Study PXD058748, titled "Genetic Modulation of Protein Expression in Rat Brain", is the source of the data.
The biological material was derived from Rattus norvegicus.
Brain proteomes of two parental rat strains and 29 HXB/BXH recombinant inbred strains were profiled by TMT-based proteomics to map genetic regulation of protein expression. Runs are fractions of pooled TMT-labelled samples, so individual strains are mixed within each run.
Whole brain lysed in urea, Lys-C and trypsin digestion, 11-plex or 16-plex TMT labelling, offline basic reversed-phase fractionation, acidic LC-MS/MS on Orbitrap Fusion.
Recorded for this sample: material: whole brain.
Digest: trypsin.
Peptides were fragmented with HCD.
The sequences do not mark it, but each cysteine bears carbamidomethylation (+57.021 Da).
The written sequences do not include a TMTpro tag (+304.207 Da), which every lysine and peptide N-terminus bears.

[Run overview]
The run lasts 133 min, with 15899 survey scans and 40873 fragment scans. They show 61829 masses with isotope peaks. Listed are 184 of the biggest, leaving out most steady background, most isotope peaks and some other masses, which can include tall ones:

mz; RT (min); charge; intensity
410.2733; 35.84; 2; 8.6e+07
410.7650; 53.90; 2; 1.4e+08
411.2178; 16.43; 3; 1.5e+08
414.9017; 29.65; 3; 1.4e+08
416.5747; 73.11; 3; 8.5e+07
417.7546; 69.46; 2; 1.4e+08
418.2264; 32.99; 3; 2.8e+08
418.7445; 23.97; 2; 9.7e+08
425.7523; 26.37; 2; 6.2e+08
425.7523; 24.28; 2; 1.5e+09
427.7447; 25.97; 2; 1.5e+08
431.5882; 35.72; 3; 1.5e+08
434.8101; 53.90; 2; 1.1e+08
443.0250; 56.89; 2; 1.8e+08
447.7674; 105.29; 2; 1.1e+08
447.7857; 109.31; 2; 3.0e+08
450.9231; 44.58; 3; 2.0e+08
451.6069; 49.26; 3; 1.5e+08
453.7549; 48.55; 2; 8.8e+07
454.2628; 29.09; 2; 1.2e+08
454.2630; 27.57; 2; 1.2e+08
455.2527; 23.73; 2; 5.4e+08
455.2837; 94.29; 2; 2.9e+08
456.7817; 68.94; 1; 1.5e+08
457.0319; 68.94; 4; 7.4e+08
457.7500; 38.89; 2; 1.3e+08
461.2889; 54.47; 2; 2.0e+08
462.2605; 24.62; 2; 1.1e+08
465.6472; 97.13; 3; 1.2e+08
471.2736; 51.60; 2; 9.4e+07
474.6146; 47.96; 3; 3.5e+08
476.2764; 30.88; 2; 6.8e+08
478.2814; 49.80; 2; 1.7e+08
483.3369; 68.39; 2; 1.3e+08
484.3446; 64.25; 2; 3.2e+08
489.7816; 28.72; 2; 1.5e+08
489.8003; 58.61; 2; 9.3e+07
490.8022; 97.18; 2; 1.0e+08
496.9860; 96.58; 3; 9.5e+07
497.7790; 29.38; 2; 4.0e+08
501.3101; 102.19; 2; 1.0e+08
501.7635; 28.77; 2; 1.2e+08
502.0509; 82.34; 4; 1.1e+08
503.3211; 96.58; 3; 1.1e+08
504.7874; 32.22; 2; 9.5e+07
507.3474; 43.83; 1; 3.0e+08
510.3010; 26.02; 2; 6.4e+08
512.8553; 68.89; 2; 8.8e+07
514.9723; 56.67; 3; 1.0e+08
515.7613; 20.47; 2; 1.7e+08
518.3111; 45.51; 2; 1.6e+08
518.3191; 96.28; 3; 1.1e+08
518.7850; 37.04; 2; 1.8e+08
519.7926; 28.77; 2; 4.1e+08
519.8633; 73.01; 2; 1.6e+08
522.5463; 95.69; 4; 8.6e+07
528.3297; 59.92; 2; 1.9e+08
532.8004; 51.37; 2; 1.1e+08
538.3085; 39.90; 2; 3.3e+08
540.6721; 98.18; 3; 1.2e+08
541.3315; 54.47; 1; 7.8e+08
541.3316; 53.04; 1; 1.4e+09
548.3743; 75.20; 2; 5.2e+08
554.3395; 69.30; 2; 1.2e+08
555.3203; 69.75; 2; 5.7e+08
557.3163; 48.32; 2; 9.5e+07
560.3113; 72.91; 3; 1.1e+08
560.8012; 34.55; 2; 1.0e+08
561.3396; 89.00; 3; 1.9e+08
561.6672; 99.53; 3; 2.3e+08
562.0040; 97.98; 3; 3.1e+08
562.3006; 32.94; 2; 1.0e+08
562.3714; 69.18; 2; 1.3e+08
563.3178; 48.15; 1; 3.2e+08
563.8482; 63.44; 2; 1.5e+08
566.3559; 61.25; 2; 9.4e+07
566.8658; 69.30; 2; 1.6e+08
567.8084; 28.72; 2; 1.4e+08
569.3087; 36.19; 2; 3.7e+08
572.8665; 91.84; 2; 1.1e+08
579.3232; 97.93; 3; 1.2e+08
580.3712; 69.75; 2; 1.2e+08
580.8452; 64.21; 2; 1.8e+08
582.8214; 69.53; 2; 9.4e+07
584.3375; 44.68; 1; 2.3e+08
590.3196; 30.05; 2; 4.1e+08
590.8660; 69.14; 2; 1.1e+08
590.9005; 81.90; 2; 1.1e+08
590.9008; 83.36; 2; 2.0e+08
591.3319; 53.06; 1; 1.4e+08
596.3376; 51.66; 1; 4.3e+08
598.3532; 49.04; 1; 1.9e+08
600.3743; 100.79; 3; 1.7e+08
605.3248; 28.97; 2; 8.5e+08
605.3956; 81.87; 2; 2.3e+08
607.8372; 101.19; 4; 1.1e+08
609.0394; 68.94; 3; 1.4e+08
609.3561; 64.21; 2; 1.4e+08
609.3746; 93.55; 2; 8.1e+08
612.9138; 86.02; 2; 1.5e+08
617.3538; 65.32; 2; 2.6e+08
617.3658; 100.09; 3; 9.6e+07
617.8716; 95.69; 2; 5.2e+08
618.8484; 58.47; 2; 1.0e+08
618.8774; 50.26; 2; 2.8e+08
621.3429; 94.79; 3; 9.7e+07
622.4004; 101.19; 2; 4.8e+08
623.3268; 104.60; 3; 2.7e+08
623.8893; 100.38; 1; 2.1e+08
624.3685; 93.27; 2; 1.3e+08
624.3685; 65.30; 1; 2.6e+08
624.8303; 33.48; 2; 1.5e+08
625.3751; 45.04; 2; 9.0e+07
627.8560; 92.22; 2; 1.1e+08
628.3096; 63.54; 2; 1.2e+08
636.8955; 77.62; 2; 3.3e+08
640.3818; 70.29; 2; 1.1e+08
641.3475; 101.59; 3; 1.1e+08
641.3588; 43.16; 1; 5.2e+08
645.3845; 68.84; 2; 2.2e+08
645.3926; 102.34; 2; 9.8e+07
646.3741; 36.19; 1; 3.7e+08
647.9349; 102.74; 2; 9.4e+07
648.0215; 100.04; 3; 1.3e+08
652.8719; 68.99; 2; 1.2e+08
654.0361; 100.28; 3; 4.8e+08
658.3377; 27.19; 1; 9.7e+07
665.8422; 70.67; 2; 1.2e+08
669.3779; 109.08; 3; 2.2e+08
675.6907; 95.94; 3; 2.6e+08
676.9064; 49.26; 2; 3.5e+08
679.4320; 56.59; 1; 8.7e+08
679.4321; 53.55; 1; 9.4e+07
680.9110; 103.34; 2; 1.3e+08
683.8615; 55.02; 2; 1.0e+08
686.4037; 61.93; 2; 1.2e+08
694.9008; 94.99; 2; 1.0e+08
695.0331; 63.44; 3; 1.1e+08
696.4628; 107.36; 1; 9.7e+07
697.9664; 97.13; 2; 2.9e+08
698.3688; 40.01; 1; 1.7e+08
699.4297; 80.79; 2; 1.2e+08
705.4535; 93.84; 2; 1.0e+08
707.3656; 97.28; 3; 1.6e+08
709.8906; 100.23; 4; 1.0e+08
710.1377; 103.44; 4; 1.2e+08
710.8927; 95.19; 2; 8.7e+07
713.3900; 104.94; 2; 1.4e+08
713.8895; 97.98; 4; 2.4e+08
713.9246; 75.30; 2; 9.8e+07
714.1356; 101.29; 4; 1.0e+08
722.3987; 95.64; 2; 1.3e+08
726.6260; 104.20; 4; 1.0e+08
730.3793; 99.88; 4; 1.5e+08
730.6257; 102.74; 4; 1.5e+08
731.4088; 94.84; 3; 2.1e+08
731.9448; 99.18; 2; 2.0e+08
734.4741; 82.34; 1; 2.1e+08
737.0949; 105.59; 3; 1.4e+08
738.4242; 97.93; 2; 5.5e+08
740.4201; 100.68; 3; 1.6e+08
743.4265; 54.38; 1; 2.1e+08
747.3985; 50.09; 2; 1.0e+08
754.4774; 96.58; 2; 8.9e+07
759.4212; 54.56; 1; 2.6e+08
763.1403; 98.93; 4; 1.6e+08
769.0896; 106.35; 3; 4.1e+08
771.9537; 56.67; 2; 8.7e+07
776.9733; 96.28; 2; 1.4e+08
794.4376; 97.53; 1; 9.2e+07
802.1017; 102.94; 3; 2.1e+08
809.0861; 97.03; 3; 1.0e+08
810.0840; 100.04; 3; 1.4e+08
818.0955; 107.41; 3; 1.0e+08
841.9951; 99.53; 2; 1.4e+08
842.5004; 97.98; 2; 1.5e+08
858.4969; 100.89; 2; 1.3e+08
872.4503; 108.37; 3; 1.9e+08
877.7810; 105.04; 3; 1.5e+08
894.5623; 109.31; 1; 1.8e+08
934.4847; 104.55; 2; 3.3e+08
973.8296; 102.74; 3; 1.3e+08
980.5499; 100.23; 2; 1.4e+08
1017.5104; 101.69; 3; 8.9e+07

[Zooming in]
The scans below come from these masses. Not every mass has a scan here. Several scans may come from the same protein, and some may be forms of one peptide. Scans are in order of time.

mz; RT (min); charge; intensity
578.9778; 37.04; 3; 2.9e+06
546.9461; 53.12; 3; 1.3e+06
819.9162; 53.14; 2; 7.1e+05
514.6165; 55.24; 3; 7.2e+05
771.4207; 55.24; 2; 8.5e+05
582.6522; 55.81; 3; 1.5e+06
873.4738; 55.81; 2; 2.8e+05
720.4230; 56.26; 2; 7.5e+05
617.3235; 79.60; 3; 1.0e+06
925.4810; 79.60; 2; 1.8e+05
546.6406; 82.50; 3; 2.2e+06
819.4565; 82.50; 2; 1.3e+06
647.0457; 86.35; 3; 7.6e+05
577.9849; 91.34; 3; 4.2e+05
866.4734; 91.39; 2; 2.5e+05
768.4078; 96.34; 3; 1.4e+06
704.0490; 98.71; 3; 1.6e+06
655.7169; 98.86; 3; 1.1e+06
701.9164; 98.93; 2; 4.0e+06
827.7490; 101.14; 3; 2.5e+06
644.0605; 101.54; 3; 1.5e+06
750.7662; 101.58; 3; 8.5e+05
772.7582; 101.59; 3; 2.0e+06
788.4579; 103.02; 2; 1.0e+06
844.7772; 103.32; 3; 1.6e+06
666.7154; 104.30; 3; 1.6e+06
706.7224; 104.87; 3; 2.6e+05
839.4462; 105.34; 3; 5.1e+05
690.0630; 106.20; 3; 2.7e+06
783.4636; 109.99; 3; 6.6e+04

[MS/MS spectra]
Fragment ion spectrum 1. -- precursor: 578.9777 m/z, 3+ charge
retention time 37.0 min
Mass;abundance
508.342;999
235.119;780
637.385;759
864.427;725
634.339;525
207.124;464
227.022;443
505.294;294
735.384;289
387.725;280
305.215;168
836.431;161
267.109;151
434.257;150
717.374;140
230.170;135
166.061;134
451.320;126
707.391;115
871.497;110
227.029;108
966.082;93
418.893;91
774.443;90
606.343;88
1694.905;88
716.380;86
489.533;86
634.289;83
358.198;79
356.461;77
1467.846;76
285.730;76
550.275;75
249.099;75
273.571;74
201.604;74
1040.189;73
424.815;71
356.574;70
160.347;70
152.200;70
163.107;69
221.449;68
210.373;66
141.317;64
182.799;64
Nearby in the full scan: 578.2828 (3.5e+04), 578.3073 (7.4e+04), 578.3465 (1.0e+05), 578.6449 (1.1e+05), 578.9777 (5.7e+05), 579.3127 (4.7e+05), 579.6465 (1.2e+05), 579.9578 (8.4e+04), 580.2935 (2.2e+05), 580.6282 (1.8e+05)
Identified fragments:
- y1 +K, 451.320
- y2 +G, 508.342
- y3 +E, 637.385
- y4 +H, 774.443
- y4²⁺, 387.725
- y5 +P, 871.497
- b1 +E, 434.257
- b2 +A, 505.294
- b3 +E, 634.339
- b4 +T, 735.384
- b5 +E, 864.427
- b4-H2O, 717.374
- a3, 606.343
- a4, 707.391
- a5, 836.431
- internal-PH-CO, 207.124
- internal-PH, 235.119
- internal-HE-H2O, 249.099
- internal-HE, 267.109
- cleaved tag, 305.215
Possible peptides: {"EAETEPHEGK": "high, 99%"}
Source protein: Protein BUD31 homolog (Bud31, O70454)

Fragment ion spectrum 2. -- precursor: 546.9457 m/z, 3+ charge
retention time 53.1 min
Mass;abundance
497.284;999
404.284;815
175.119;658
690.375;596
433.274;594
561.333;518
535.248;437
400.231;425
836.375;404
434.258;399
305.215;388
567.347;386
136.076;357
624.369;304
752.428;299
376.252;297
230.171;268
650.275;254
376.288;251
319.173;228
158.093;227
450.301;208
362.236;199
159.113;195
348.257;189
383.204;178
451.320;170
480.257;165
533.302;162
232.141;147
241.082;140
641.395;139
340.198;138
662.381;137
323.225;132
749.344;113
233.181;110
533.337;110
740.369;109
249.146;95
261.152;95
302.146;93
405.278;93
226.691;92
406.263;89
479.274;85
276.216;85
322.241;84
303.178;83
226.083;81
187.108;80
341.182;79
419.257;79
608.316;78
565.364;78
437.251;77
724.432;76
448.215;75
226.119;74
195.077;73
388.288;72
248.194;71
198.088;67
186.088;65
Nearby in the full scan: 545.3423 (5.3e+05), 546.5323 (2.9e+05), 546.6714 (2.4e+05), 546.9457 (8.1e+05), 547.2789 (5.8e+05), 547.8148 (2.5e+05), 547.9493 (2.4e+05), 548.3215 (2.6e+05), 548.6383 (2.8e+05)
Identified fragments:
- y1 +R, 175.119
- y3 +GS, 319.173
- y4 +E, 448.215
- y5 +S, 535.248
- y6 +D, 650.275
- y7 +V, 749.344
- y8 +S, 836.375
- b1 +G, 362.236
- b2 +A, 433.274
- b3 +Q, 561.333
- b4 +E, 690.375
- y1-NH3, 158.093
- y3-NH3, 302.146
- a2, 405.278
- a3, 533.337
- a4, 662.381
- cleaved tag, 305.215
Possible peptides: {"GAQEISVDSEGSR": "high, 99%"}
Source protein: Biorientation of chromosomes in cell division 1-like 1 (Bod1l1, M0RC54)

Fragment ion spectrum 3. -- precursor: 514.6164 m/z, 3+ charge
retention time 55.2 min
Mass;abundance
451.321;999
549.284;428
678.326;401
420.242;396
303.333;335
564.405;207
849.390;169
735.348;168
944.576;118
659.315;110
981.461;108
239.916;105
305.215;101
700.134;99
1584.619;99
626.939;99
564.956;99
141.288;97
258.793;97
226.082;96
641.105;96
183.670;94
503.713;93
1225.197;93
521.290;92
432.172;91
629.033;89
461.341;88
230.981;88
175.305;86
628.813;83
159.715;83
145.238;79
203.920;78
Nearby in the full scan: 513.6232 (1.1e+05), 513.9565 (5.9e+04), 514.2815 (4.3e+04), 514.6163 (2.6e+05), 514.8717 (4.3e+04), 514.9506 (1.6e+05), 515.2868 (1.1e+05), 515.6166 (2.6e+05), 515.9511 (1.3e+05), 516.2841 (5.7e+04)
Identified fragments:
- y1 +K, 451.321
- y2 +I, 564.405
- b1 +D, 420.242
- b2 +E, 549.284
- b3 +E, 678.326
- b4 +G, 735.348
- b5 +N, 849.390
- a2, 521.290
- cleaved tag, 305.215
Possible peptides: {"DEEGNEIK": "high, 99%"}
Source protein: RNA polymerase-associated protein LEO1 (Leo1, Q641X2)

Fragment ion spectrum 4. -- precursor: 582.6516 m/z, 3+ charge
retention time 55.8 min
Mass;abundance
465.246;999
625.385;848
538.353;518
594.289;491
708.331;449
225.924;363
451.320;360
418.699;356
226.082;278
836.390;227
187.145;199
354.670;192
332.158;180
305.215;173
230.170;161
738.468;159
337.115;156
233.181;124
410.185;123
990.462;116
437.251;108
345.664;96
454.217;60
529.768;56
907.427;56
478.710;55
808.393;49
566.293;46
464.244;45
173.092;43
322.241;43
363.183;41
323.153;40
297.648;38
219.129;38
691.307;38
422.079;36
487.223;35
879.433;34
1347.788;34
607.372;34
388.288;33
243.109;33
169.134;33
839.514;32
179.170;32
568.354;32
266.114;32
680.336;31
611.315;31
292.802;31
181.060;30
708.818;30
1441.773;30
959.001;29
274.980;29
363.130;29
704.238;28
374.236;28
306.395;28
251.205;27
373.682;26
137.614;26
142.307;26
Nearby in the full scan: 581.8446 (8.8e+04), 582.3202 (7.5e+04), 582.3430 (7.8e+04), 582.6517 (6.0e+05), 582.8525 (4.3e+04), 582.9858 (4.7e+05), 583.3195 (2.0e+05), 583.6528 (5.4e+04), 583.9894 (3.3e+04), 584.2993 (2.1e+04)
Identified fragments:
- y1 +K, 451.320
- y2 +S, 538.353
- y3 +S, 625.385
- y4 +I, 738.468
- y5 +T, 839.514
- b1 +C, 465.246
- b2 +E, 594.289
- b3 +N, 708.331
- b4 +Q, 836.390
- b5 +A, 907.427
- y3-H2O, 607.372
- b3-NH3, 691.307
- b6-H2O, 990.462
- a1, 437.251
- a2, 566.293
- a3, 680.336
- a4, 808.393
- a5, 879.433
- internal-AT, 173.092
- internal-NQ, 243.109
- cleaved tag, 305.215
Possible peptides: {"CENQATISSK": "high, 99%"}
Source protein: Albumin (Alb, P02770)

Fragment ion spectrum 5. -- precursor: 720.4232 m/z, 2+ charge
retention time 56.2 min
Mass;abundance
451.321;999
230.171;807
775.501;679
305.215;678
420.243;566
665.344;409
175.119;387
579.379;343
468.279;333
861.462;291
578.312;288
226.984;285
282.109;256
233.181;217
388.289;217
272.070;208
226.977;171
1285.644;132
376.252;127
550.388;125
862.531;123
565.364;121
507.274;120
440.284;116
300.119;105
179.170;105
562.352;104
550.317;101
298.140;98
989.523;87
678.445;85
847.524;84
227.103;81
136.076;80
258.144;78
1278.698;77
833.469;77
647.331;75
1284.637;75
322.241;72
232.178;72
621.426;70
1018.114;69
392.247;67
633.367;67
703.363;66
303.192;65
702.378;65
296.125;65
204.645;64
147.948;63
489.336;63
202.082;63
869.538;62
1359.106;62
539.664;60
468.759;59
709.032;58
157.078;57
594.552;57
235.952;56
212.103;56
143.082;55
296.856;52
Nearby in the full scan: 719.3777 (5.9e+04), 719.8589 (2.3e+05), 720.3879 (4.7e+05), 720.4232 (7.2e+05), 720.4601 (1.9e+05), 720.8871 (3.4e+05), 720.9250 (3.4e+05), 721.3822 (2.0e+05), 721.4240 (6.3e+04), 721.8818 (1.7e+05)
Identified fragments:
- y1 +K, 451.321
- y2 +Q, 579.379
- y3 +V, 678.445
- y4 +P, 775.501
- y5 +S, 862.531
- b1 +D, 420.243
- b2 +S, 507.274
- b3 +A, 578.312
- b4 +S, 665.344
- b6 +PV, 861.462
- b7 +Q, 989.523
- y2-NH3, 562.352
- b4-H2O, 647.331
- a1, 392.247
- a3, 550.317
- a6, 833.469
- cleaved tag, 305.215
Possible peptides: {"DSASPVQK": "high, 99%"}
Source protein: Treacle ribosome biogenesis factor 1 (Tcof1, D4A206)

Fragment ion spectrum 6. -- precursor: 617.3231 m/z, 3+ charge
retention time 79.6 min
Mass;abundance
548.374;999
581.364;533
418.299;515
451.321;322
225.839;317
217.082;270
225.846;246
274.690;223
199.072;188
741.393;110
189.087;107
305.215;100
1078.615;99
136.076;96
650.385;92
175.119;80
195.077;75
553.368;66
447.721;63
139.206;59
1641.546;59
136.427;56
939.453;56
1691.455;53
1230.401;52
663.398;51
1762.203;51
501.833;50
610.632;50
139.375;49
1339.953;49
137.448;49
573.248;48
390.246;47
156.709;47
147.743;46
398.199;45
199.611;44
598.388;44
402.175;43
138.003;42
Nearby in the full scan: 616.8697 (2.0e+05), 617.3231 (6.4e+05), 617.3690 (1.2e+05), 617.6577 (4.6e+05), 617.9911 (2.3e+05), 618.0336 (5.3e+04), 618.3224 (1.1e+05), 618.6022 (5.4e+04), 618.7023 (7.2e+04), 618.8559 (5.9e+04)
Identified fragments:
- y1 +K, 451.321
- y2 +P, 548.374
- y2²⁺, 274.690
- y3 +D, 663.398
- b1 +L, 418.299
- b2 +Y, 581.364
- b3 +C, 741.393
- b5-H2O, 939.453
- a2, 553.368
- internal-ES-CO, 189.087
- internal-ES-H2O, 199.072
- internal-ES, 217.082
- Imm-Y, 136.076
- cleaved tag, 305.215
Possible peptides: {"LYCESETDPK": "high, 99%"}
Source protein: Isoleucine--tRNA ligase, mitochondrial (Iars2, A0A0G2K261)

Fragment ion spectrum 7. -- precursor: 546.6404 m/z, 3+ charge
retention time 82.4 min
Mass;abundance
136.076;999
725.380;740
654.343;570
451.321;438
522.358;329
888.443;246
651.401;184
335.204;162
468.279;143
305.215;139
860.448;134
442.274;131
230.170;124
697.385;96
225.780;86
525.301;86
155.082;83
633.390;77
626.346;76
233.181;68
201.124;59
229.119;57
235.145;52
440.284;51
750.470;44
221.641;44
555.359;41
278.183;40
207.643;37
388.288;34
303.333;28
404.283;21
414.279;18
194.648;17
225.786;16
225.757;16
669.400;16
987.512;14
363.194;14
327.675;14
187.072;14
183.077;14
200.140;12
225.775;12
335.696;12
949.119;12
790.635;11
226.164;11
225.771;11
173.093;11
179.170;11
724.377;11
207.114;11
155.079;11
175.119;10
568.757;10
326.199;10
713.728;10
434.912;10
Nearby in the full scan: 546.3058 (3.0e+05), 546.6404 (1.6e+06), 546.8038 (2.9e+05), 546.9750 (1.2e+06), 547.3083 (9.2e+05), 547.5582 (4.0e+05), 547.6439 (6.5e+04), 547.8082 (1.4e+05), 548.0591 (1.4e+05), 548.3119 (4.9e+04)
Identified fragments:
- y1 +K, 451.321
- y1²⁺, 226.164
- y2 +A, 522.358
- y3 +E, 651.401
- y4 +V, 750.470
- b1 +Y, 468.279
- b2 +G, 525.301
- b3 +E, 654.343
- b4 +A, 725.380
- b5 +Y, 888.443
- b6 +V, 987.512
- y3-H2O, 633.390
- a1, 440.284
- a3, 626.346
- a4, 697.385
- a5, 860.448
- internal-GE, 187.072
- internal-VE-CO, 201.124
- internal-VE, 229.119
- Imm-Y, 136.076
- cleaved tag, 305.215
Possible peptides: {"YGEAYVEAK": "high, 99%"}
Source protein: Synaptotagmin-12 (Syt12, P97610)

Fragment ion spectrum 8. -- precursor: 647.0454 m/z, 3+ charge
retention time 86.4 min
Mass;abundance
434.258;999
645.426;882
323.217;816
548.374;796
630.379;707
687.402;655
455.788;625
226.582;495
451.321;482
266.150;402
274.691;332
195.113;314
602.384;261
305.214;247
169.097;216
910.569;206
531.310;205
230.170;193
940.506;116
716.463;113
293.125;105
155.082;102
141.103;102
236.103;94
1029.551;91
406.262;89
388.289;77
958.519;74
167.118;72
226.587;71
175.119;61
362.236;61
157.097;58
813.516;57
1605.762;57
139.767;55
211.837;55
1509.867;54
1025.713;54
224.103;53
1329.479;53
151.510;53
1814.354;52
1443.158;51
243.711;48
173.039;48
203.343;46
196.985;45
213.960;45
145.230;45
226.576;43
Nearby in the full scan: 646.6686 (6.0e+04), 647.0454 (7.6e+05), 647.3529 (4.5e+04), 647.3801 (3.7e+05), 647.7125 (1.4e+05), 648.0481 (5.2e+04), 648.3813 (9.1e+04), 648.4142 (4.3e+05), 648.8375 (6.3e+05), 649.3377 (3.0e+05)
Identified fragments:
- y1 +K, 451.321
- y2 +P, 548.374
- y2²⁺, 274.691
- y3 +P, 645.426
- y3²⁺, 323.217
- y4 +A, 716.463
- y5 +P, 813.516
- y6 +P, 910.569
- y6²⁺, 455.788
- b1 +E, 434.258
- b2 +P, 531.310
- b3 +V, 630.379
- b4 +G, 687.402
- b7 +PSS, 958.519
- b8 +A, 1029.551
- b7-H2O, 940.506
- a1, 406.262
- a3, 602.384
- internal-AP-CO, 141.103
- internal-GP, 155.082
- internal-VG, 157.097
- internal-PP-CO, 167.118
- internal-AP, 169.097
- internal-PP, 195.113
- internal-APP, 266.150
- cleaved tag, 305.214
Possible peptides: {"EPVGPSSAPPAPPK": "high, 99%"}
Source protein: Regulation of nuclear pre-mRNA domain containing 2 (Rprd2, A0A0G2JTD1)

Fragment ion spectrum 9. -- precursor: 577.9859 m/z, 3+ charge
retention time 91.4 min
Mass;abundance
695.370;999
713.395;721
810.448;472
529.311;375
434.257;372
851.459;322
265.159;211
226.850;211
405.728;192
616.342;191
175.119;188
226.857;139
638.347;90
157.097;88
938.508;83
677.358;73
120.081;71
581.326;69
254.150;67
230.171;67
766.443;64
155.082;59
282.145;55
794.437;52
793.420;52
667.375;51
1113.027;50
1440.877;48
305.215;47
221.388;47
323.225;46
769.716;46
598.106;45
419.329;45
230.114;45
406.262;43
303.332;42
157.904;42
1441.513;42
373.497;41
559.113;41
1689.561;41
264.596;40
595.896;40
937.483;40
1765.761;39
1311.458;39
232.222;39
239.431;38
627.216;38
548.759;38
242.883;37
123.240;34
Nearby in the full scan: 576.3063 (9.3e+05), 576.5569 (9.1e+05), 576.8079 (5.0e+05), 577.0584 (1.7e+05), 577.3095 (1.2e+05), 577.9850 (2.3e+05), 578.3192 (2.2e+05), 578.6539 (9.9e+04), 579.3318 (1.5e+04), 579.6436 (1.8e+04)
Identified fragments:
- y1 +R, 175.119
- y5, 529.311
- y5²⁺, 265.159
- y6 +S, 616.342
- y7 +P, 713.395
- y8 +P, 810.448
- y8²⁺, 405.728
- y10 +GA, 938.508
- b1 +E, 434.257
- b2 +F, 581.326
- b3 +G, 638.347
- b4 +G, 695.370
- b5 +V, 794.437
- b6 +G, 851.459
- y8-NH3, 793.420
- b4-H2O, 677.358
- a1, 406.262
- a4, 667.375
- a5, 766.443
- internal-PG, 155.082
- internal-GV, 157.097
- internal-PGV, 254.150
- internal-PPS, 282.145
- Imm-F, 120.081
- cleaved tag, 305.215
Possible peptides: {"EFGGVGAPPSPGVTR": "high, 99%"}
Source protein: Synaptojanin-1 (Synj1, Q62910)

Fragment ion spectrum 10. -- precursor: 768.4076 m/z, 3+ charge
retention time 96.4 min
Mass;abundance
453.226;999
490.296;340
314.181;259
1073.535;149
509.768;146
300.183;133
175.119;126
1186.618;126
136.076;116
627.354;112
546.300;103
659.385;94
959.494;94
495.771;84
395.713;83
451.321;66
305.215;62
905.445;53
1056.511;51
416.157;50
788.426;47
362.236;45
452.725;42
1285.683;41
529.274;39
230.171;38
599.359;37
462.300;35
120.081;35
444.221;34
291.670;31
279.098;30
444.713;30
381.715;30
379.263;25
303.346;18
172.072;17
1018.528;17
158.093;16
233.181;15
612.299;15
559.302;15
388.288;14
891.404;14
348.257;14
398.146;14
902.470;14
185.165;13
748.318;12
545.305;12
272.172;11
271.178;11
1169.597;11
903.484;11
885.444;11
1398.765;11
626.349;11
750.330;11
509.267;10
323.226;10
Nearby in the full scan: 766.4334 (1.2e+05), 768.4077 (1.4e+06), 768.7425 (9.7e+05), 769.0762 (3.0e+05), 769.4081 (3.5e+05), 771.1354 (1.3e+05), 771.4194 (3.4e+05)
Identified fragments:
- y1 +R, 175.119
- y6, 546.300
- y7 +I, 659.385
- y8 +E, 788.426
- y9 +N, 902.470
- y10 +G, 959.494
- y11 +N, 1073.535
- y12 +L, 1186.618
- y13 +V, 1285.683
- y14 +L, 1398.765
- b1 +G, 362.236
- b2 +Q, 490.296
- b3 +H, 627.354
- b3²⁺, 314.181
- b4²⁺ +Y, 395.713
- b5 +D, 905.445
- b5²⁺, 453.226
- b6 +L, 1018.528
- b6²⁺, 509.768
- b7²⁺ +V, 559.302
- y1-NH3, 158.093
- y2-NH3, 271.178
- y6-NH3, 529.274
- y9-NH3, 885.444
- y11-NH3, 1056.511
- y12-NH3, 1169.597
- b5-H2O²⁺, 444.221
- b5-NH3²⁺, 444.713
- a2, 462.300
- a3, 599.359
- internal-NG, 172.072
- internal-YD, 279.098
- internal-HYD, 416.157
- Imm-Y, 136.076
- cleaved tag, 305.215
Possible peptides: {"GQHYDLVLNGNEIGGGSIR": "high, 99%"}
Source protein: Aspartate--tRNA ligase, mitochondrial (Dars2, Q3KRD0)

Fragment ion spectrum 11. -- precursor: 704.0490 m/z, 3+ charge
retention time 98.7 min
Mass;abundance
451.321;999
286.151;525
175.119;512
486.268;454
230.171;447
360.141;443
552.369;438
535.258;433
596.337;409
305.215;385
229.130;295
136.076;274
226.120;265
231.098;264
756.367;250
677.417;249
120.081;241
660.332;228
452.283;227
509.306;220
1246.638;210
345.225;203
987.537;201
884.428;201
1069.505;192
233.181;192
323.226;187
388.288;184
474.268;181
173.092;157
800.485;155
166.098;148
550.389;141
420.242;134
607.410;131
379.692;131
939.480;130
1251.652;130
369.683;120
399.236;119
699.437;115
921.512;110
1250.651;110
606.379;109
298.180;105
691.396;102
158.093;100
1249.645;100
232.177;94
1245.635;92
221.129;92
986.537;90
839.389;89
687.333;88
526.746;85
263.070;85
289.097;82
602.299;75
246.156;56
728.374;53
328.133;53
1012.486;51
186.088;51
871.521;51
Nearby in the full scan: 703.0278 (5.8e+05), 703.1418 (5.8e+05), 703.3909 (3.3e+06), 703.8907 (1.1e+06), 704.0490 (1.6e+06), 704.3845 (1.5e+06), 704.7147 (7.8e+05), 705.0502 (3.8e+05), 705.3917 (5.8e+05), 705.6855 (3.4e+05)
Identified fragments:
- y1 +K, 451.321
- y2 +T, 552.369
- y3 +F, 699.437
- y4 +T, 800.485
- y5 +A, 871.521
- b1 +F, 452.283
- b2 +G, 509.306
- b3 +S, 596.337
- b4 +C, 756.367
- b5 +Q, 884.428
- b6 +Q, 1012.486
- b7 +G, 1069.505
- a4, 728.374
- Imm-F, 120.081
- cleaved tag, 305.215
Possible peptides: {"FGSCQQGVAATFTK": "high, 99%"}
Source protein: Integrin subunit alpha 6 (Itga6, A0ABK0LL92)

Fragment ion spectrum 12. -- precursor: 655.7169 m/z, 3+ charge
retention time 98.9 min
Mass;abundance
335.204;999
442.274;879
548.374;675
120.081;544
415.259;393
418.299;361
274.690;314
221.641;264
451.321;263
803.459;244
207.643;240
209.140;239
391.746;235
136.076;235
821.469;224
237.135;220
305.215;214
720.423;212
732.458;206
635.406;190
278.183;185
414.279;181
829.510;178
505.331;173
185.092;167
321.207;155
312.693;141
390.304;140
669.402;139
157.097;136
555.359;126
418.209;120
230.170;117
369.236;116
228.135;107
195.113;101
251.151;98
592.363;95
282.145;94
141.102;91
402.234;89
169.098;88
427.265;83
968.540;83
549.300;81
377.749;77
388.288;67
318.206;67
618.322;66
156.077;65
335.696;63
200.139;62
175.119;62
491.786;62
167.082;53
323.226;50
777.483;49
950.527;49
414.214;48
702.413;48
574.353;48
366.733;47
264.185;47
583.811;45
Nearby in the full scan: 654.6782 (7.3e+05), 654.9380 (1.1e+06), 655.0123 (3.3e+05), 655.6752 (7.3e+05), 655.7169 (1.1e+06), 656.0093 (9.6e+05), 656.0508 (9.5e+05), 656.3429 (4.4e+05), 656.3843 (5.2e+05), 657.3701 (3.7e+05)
Identified fragments:
- y1 +K, 451.321
- y2 +P, 548.374
- y2²⁺, 274.690
- y3 +S, 635.406
- y3²⁺, 318.206
- y4 +P, 732.458
- y4²⁺, 366.733
- y5 +P, 829.510
- y5²⁺, 415.259
- b1 +I, 418.299
- b2 +S, 505.331
- b3 +S, 592.363
- b4 +Q, 720.423
- b5 +T, 821.469
- b6 +F, 968.540
- b3-H2O, 574.353
- b4-H2O, 702.413
- b5-H2O, 803.459
- b6-H2O, 950.527
- a1, 390.304
- internal-PA-CO, 141.102
- internal-PS-CO, 157.097
- internal-PS-H2O, 167.082
- internal-PA, 169.098
- internal-PS, 185.092
- internal-PP, 195.113
- internal-PPS, 282.145
- Imm-F, 120.081
- cleaved tag, 305.215
Possible peptides: {"ISSQTFPAPPSPK": "high, 99%"}
Source protein: ATP synthase F(0) complex subunit 8 (Mt-atp8, P11608)

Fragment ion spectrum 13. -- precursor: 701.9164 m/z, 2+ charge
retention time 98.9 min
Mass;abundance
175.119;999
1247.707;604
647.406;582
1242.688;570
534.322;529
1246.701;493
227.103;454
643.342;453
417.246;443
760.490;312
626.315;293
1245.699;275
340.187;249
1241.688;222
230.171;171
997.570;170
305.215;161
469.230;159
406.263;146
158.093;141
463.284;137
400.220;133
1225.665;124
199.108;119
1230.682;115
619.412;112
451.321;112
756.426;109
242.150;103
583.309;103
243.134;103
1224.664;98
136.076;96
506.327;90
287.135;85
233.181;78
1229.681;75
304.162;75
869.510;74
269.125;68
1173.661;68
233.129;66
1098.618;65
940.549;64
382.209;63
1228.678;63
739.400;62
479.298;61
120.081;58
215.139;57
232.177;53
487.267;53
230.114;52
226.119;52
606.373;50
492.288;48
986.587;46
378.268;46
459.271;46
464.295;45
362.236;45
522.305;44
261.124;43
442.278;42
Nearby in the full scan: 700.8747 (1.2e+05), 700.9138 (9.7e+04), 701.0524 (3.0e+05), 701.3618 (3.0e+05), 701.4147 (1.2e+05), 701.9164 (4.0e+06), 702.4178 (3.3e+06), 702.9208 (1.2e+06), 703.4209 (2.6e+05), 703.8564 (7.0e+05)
Identified fragments:
- y1 +R, 175.119
- y2 +E, 304.162
- y3 +L, 417.246
- y5 +PE, 643.342
- y6 +I, 756.426
- y7 +I, 869.510
- y8 +A, 940.549
- y9 +G, 997.570
- b1 +T, 406.263
- b2 +G, 463.284
- b3 +A, 534.322
- b4 +I, 647.406
- b5 +I, 760.490
- b7 +PE, 986.587
- y1-NH3, 158.093
- y2-NH3, 287.135
- y3-NH3, 400.220
- y5-NH3, 626.315
- y6-NH3, 739.400
- a1, 378.268
- a3, 506.327
- a4, 619.412
- internal-PE-CO, 199.108
- internal-EL-CO, 215.139
- internal-PE, 227.103
- internal-GAI, 242.150
- internal-EL, 243.134
- internal-IPE, 340.187
- internal-PELE, 469.230
- cleaved tag, 305.215
Possible peptides: {"TGAIIPELER": "high, 99%"}
Source protein: Protein polybromo-1 (rCG_42310, A6KG07)

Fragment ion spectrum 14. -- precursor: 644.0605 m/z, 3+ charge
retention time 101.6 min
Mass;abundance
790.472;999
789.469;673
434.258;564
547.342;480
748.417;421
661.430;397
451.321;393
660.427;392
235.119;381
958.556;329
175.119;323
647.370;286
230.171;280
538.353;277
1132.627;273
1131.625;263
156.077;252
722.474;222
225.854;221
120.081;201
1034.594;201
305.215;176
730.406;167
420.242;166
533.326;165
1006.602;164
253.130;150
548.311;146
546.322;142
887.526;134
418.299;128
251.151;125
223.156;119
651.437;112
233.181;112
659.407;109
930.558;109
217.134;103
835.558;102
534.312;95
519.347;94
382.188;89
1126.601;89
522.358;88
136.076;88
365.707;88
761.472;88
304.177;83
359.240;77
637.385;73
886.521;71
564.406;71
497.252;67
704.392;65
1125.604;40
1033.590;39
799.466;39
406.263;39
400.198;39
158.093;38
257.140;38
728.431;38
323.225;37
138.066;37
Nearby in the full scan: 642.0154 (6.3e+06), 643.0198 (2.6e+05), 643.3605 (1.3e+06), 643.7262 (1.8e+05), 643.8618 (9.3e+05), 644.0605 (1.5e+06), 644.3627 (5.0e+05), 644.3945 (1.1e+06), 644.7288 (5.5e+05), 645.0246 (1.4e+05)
Identified fragments:
- y1 +K, 451.321
- y2 +S, 538.353
- y3 +I, 651.437
- y4 +A, 722.474
- y5 +L, 835.558
- b1 +D, 420.242
- b2 +L, 533.326
- b3 +N, 647.370
- b4 +T, 748.417
- b6 +PL, 958.556
- b7²⁺ +H, 548.311
- b4-H2O, 730.406
- a6, 930.558
- cleaved tag, 305.215
Possible peptides: {"DLNTPLHLAISK": "high, 99%"}
Source protein: Uncharacterized protein RGD1561893_predicted (RGD1561893_predicted, A6IP01)

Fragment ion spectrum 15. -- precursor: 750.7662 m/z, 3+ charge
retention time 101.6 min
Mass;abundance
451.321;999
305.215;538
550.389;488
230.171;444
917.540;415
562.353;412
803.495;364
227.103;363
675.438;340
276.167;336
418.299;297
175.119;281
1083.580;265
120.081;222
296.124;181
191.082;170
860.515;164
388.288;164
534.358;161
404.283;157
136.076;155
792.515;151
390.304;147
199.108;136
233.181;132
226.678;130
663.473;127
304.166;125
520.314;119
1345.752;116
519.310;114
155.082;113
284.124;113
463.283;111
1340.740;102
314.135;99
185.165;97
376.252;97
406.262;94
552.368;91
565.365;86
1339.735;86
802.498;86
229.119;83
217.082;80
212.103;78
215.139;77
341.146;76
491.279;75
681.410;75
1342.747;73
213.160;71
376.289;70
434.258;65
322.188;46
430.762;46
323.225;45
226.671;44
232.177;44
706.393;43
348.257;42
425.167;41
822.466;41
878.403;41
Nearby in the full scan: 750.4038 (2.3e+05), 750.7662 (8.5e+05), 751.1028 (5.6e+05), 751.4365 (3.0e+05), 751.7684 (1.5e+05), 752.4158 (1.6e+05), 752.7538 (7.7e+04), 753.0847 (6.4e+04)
Identified fragments:
- y1 +K, 451.321
- y2 +V, 550.389
- y3 +I, 663.473
- y4 +E, 792.515
- b1 +T, 406.262
- b2 +G, 463.283
- b3 +V, 562.353
- b4 +L, 675.438
- b5 +Q, 803.495
- b6 +G, 860.515
- b7 +G, 917.540
- a3, 534.358
- internal-GGP, 212.103
- internal-GPE, 284.124
- internal-PES-H2O, 296.124
- internal-PES, 314.135
- internal-GGPE, 341.146
- cleaved tag, 305.215
Possible peptides: {"TGVLQGGPESEVEIVK": "high, 99%"}
Source protein: Pyruvate kinase PKLR (Pklr, P12928)

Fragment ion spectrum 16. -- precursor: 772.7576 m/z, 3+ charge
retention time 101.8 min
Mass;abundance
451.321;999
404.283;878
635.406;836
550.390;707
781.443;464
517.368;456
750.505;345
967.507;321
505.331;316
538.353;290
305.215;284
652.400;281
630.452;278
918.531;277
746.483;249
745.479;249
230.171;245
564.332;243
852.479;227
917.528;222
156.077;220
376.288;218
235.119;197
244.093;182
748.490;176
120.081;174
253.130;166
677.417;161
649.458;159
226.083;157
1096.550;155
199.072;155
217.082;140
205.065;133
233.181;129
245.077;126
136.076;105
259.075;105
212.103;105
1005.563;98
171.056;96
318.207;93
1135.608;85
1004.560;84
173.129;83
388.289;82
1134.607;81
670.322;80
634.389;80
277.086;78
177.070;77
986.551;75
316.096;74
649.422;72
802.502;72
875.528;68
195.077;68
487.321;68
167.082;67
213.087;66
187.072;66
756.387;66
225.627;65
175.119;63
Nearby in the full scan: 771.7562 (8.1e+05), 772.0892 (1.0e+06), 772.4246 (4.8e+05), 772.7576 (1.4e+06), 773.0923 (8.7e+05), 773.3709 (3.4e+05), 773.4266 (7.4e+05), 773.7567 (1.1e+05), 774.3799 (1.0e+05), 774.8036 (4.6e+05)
Identified fragments:
- y1 +K, 451.321
- y2 +V, 550.390
- y3 +V, 649.458
- y4 +T, 750.505
- b1 +V, 404.283
- b2 +T, 505.331
- b3 +F, 652.400
- b4 +E, 781.443
- b5 +A, 852.479
- b6 +D, 967.507
- b7 +E, 1096.550
- b2-H2O, 487.321
- b3-H2O, 634.389
- a1, 376.288
- internal-AD, 187.072
- internal-DE-CO, 217.082
- internal-EN-H2O, 226.083
- internal-EN, 244.093
- internal-DE, 245.077
- Imm-F, 120.081
- cleaved tag, 305.215
Possible peptides: {"VTFEADENENITVVK": "high, 99%"}
Source protein: Coiled-coil-helix-coiled-coil-helix domain containing 3 (Chchd3, A0A8I6AD55)

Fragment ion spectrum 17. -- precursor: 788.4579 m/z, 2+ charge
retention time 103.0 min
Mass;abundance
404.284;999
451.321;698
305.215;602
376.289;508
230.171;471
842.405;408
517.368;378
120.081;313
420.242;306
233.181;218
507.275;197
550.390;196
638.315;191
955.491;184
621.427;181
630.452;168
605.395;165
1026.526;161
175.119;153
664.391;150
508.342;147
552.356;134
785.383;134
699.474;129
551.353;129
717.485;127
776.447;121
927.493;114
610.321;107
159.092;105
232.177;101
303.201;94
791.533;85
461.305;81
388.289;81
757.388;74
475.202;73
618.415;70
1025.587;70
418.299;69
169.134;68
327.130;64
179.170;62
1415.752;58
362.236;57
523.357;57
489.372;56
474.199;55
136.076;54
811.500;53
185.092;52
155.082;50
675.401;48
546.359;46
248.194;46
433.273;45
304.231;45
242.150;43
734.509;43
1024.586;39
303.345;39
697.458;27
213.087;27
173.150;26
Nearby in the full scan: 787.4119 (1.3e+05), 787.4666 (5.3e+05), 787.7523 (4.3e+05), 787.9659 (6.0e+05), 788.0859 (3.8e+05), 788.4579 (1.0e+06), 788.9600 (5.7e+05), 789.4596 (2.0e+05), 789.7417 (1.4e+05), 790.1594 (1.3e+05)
Identified fragments:
- y1 +K, 451.321
- y2 +V, 550.390
- y3 +A, 621.427
- y4 +I, 734.509
- y5 +G, 791.533
- b1 +D, 420.242
- b2 +S, 507.275
- b3 +M, 638.315
- b4 +F, 785.383
- b5 +G, 842.405
- b6 +I, 955.491
- b7 +A, 1026.526
- y4-NH3, 717.485
- a3, 610.321
- a4, 757.388
- a6, 927.493
- internal-GIA, 242.150
- Imm-F, 120.081
- cleaved tag, 305.215
Possible peptides: {"DSMFGIAVK": "high, 99%"}
Source protein: Integrin subunit alpha 6 (Itga6, A0ABK0LL92)

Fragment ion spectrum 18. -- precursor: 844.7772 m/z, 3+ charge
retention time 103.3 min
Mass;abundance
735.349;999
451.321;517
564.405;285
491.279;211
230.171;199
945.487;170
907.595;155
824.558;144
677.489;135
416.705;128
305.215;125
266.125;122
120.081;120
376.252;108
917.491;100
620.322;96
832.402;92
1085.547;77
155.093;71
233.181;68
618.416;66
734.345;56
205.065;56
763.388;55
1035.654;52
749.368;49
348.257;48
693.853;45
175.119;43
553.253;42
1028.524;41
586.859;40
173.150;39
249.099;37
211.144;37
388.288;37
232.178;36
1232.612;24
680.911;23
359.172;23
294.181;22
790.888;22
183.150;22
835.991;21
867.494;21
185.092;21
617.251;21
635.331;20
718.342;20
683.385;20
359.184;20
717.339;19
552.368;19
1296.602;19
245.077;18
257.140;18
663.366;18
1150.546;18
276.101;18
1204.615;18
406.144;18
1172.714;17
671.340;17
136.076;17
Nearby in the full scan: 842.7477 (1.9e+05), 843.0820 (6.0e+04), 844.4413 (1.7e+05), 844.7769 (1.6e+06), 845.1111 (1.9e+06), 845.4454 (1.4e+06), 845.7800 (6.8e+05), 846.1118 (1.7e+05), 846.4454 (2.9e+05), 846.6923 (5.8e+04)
Identified fragments:
- y1 +K, 451.321
- y2 +L, 564.405
- y3 +L, 677.489
- y4 +F, 824.558
- b1 +A, 376.252
- b2 +D, 491.279
- b3 +E, 620.322
- b4 +D, 735.349
- b5 +P, 832.402
- b6 +I, 945.487
- b9 +M(ox)GF, 1296.602
- b10²⁺ +H, 717.339
- y5-CH4SO, 907.595
- y6-CH4SO, 1035.654
- y7-CH4SO, 1172.714
- b7-CH4SO, 1028.524
- b8-CH4SO, 1085.547
- b9-CH4SO, 1232.612
- a1, 348.257
- a6, 917.491
- internal-PI-CO, 183.150
- internal-M(ox)G, 205.065
- internal-PI, 211.144
- internal-DE, 245.077
- internal-HQ, 266.125
- internal-QM(ox), 276.101
- Imm-F, 120.081
- cleaved tag, 305.215
Possible peptides: {"ADEDPIM(ox)GFHQM(ox)FLLK": "high, 99%"}
Source protein: Nuclear transport factor 2 (Nutf2, P61972)

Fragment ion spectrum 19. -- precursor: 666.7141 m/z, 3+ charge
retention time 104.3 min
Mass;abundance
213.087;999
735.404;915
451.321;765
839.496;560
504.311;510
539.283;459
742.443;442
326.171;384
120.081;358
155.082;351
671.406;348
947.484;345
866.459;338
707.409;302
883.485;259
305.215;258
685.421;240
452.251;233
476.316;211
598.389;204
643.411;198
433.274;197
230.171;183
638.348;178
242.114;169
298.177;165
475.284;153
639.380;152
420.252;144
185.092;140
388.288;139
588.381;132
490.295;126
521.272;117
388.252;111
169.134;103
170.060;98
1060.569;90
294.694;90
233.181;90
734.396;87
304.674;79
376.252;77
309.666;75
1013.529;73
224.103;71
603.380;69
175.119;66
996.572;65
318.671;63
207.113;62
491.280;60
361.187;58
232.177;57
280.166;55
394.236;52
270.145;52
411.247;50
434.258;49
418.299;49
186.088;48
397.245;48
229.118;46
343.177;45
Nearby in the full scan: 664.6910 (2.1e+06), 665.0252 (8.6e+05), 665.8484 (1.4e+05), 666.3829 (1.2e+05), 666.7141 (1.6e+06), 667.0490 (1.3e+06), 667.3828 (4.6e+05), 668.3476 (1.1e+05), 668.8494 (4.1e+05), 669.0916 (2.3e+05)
Identified fragments:
- y1 +K, 451.321
- y2 +F, 598.389
- y3 +S, 685.421
- y4 +G, 742.443
- y5 +P, 839.496
- y5²⁺, 420.252
- b1 +M(ox), 452.251
- b2 +S, 539.283
- b4 +PV, 735.404
- b6 +PD, 947.484
- b7 +L, 1060.569
- y5-H2O²⁺, 411.247
- b2-CH4SO, 475.284
- b2-H2O, 521.272
- b4-CH4SO, 671.406
- b6-CH4SO, 883.485
- b7-CH4SO, 996.572
- a4, 707.409
- internal-PGS-H2O, 224.103
- internal-PGS, 242.114
- internal-PDL, 326.171
- Imm-F, 120.081
- cleaved tag, 305.215
Possible peptides: {"M(ox)SPVPDLVPGSFK": "high, 99%"}
Source protein: Fibrinogen alpha chain (Fga, P06399)

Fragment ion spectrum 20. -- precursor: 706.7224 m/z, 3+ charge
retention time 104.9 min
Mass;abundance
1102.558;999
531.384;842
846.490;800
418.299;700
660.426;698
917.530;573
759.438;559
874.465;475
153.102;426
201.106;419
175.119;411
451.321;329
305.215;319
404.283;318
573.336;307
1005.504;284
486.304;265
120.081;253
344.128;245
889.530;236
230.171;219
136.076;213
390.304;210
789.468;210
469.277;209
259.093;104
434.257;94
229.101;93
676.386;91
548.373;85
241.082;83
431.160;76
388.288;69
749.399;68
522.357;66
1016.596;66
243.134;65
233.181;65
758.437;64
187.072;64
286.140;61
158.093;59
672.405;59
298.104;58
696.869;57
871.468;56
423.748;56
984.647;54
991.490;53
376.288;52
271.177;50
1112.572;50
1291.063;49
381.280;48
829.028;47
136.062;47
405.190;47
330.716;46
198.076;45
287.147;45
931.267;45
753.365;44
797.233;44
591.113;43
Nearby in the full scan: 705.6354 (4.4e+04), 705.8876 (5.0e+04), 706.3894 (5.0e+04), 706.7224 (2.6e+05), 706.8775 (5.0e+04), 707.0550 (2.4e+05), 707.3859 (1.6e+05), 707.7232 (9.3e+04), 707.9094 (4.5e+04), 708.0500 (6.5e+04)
Identified fragments:
- y1 +R, 175.119
- y4 +PTL, 486.304
- y5 +S, 573.336
- y6 +V, 672.405
- y7 +S, 759.438
- y8 +D, 874.465
- y9 +M, 1005.504
- y10 +P, 1102.558
- b1 +L, 418.299
- b2 +L, 531.384
- b3 +E, 660.426
- b4 +E, 789.468
- b5 +G, 846.490
- b6 +A, 917.530
- b7 +V, 1016.596
- y1-NH3, 158.093
- y2-NH3, 271.177
- y4-NH3, 469.277
- a1, 390.304
- a6, 889.530
- internal-EG, 187.072
- internal-PM-CO, 201.106
- internal-PM, 229.101
- internal-EE-H2O, 241.082
- internal-LE, 243.134
- internal-EE, 259.093
- internal-SPT, 286.140
- internal-PMD, 344.128
- internal-PMDS, 431.160
- cleaved tag, 305.215
Possible peptides: {"LLEEGAVPMDSVSPTLR": "high, 99%"}
Source protein: WD repeat and FYVE domain-containing protein 3 (Wdfy3, A0A8I6A7K7)

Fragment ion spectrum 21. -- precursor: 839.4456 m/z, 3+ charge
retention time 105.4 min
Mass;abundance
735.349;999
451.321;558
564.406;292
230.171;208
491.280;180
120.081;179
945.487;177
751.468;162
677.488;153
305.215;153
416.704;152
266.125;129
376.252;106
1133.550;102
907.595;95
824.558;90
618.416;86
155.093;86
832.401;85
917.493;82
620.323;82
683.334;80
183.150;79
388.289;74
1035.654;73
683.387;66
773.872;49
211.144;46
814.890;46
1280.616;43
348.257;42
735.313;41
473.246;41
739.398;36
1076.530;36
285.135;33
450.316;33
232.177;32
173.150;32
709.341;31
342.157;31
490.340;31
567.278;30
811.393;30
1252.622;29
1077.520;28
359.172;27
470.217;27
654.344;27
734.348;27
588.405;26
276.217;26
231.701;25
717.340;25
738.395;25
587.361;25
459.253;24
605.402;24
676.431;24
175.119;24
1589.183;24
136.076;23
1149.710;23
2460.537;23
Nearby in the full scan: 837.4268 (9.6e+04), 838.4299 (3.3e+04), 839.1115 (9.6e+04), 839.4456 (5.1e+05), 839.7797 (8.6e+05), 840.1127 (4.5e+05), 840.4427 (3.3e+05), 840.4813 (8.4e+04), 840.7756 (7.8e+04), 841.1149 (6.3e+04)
Compared with scan 18, the neutral mass is about 15.99 Da lighter. Recurring here: that scan's b3, b4, b5, b6, y1, y2, y3 and y4. Moved by the same mass, divided by the ion's charge: that scan's b9 to 1280.616, b10²⁺ to 709.341.
Identified fragments:
- y1 +K, 451.321
- y2 +L, 564.406
- y3 +L, 677.488
- y4 +F, 824.558
- b1 +A, 376.252
- b2 +D, 491.280
- b3 +E, 620.323
- b4 +D, 735.349
- b5 +P, 832.401
- b6 +I, 945.487
- b7 +M, 1076.530
- b8 +G, 1133.550
- b9 +F, 1280.616
- b10²⁺ +H, 709.341
- y5-CH4SO, 907.595
- y6-CH4SO, 1035.654
- b4-H2O, 717.340
- a1, 348.257
- a6, 917.493
- a9, 1252.622
- internal-PI-CO, 183.150
- internal-PI, 211.144
- internal-HQ, 266.125
- internal-FH, 285.135
- internal-GFH, 342.157
- internal-GFHQ, 470.217
- internal-PIMGFH, 683.334
- Imm-F, 120.081
- cleaved tag, 305.215
Possible peptides: {"ADEDPIMGFHQM(ox)FLLK": "high, 99%"}
Source protein: Nuclear transport factor 2 (Nutf2, P61972)

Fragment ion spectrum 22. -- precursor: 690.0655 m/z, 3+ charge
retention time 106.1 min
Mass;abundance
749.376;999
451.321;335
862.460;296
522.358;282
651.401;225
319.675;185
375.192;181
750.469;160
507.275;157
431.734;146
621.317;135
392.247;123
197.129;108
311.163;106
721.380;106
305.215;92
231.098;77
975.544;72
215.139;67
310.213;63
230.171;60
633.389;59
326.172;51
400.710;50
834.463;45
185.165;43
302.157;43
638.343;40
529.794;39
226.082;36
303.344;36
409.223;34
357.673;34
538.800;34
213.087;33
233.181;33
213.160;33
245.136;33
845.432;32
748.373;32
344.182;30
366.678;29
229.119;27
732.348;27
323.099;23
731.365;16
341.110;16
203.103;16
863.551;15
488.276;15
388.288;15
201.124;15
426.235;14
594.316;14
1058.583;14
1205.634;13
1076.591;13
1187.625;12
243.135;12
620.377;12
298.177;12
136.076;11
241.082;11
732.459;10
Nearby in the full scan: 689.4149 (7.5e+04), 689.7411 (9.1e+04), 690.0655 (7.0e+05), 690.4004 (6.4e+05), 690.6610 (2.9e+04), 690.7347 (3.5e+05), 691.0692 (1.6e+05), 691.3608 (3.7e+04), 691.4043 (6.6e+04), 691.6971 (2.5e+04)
Identified fragments:
- y1 +K, 451.321
- y2 +A, 522.358
- y3 +E, 651.401
- y4 +V, 750.469
- y5 +I, 863.551
- b1 +S, 392.247
- b2 +D, 507.275
- b3 +N, 621.317
- b4 +Q, 749.376
- b5 +I, 862.460
- b6 +L, 975.544
- b7 +T, 1076.591
- b8 +E, 1205.634
- y3-H2O, 633.389
- y4-H2O, 732.459
- b4-H2O, 731.365
- b4-NH3, 732.348
- b5-NH3, 845.432
- b7-H2O, 1058.583
- b8-H2O, 1187.625
- a4, 721.380
- a5, 834.463
- internal-IV-CO, 185.165
- internal-LT-H2O, 197.129
- internal-VE-CO, 201.124
- internal-TE-CO, 203.103
- internal-TE-H2O, 213.087
- internal-IV, 213.160
- internal-LT, 215.139
- internal-VE, 229.119
- internal-TE, 231.098
- internal-EI, 243.135
- internal-LTE-H2O, 326.172
- internal-LTE, 344.182
- cleaved tag, 305.215
Possible peptides: {"SDNQILTEIVEAK": "high, 99%"}
Source protein: Protein O-GlcNAcase (Oga, Q8VIJ5)

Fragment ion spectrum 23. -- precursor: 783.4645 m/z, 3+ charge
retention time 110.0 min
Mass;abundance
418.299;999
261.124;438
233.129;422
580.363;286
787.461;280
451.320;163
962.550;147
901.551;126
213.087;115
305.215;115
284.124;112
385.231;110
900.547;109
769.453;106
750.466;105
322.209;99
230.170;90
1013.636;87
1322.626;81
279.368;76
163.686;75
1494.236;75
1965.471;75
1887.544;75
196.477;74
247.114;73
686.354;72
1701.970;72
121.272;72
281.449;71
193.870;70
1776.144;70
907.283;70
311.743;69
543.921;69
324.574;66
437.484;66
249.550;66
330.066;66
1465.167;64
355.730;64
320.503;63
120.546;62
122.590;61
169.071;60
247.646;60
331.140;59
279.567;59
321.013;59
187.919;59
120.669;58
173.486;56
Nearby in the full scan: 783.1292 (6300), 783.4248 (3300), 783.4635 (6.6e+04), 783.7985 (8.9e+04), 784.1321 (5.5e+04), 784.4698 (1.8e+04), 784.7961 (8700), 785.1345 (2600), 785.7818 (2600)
Identified fragments:
- y1 +K, 451.320
- y2 +E, 580.363
- y4 +AV, 750.466
- y6 +PD, 962.550
- b1 +L, 418.299
- b5, 787.461
- b6 +L, 900.547
- b7 +I, 1013.636
- b5-H2O, 769.453
- internal-PDA, 284.124
- cleaved tag, 305.215
Possible peptides: {"LPQGSLIPYLPDAVEK": "high, 99%"}
Source protein: FAD synthase (rCG_62600, A6J6F7)

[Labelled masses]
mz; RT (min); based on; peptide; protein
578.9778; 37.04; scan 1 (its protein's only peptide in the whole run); EAETEPHEGK; Bud31 (rests on one peptide)
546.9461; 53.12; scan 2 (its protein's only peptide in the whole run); GAQEISVDSEGSR; Bod1l1 (rests on one peptide)
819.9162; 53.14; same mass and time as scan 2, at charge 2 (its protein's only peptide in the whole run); GAQEISVDSEGSR; Bod1l1 (rests on one peptide)
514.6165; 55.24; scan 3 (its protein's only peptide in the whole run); DEEGNEIK; Leo1 (rests on one peptide)
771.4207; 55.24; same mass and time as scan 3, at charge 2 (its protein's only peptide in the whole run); DEEGNEIK; Leo1 (rests on one peptide)
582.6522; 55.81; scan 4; CENQATISSK; Alb
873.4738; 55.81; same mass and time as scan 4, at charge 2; CENQATISSK; Alb
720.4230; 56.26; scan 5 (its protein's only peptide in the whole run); DSASPVQK; Tcof1 (rests on one peptide)
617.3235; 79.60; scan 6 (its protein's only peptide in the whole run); LYCESETDPK; Iars2 (rests on one peptide)
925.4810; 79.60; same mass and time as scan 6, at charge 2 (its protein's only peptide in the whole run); LYCESETDPK; Iars2 (rests on one peptide)
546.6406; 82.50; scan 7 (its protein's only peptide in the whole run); YGEAYVEAK; Syt12 (rests on one peptide)
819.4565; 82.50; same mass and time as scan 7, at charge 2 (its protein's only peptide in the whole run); YGEAYVEAK; Syt12 (rests on one peptide)
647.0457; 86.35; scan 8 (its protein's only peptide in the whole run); EPVGPSSAPPAPPK; Rprd2 (rests on one peptide)
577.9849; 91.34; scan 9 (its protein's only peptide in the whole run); EFGGVGAPPSPGVTR; Synj1 (rests on one peptide)
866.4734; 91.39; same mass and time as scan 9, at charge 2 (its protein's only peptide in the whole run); EFGGVGAPPSPGVTR; Synj1 (rests on one peptide)
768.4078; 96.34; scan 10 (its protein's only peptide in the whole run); GQHYDLVLNGNEIGGGSIR; Dars2 (rests on one peptide)
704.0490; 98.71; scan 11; FGSCQQGVAATFTK; Itga6
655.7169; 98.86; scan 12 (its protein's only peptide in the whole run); ISSQTFPAPPSPK; Mt-atp8 (rests on one peptide)
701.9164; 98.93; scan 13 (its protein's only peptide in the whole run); TGAIIPELER; Protein polybromo-1 (A6KG07) (rests on one peptide)
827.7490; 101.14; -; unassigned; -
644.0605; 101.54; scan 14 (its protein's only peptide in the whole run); DLNTPLHLAISK; Uncharacterized protein RGD1561893_predicted (A6IP01) (rests on one peptide)
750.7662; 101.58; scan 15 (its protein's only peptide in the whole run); TGVLQGGPESEVEIVK; Pklr (rests on one peptide)
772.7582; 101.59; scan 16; VTFEADENENITVVK; Chchd3
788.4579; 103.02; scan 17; DSMFGIAVK; Itga6
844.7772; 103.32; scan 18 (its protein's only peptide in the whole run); ADEDPIM(ox)GFHQM(ox)FLLK; Nutf2 (rests on one peptide)
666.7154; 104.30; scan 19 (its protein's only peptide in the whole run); M(ox)SPVPDLVPGSFK; Fga (rests on one peptide)
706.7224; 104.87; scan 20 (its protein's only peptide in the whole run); LLEEGAVPMDSVSPTLR; Wdfy3 (rests on one peptide)
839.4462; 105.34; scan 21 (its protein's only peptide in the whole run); ADEDPIMGFHQM(ox)FLLK; Nutf2 (rests on one peptide)
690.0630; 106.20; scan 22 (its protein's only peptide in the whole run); SDNQILTEIVEAK; Oga (rests on one peptide)
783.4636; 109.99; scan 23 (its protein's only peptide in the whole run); LPQGSLIPYLPDAVEK; FAD synthase (A6J6F7) (rests on one peptide)

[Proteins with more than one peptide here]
- Scans 11 and 17: 2 peptides of Integrin subunit alpha 6 (Itga6, A0ABK0LL92). These scans cover residues 185-198 and 413-421 of its 1129 residues.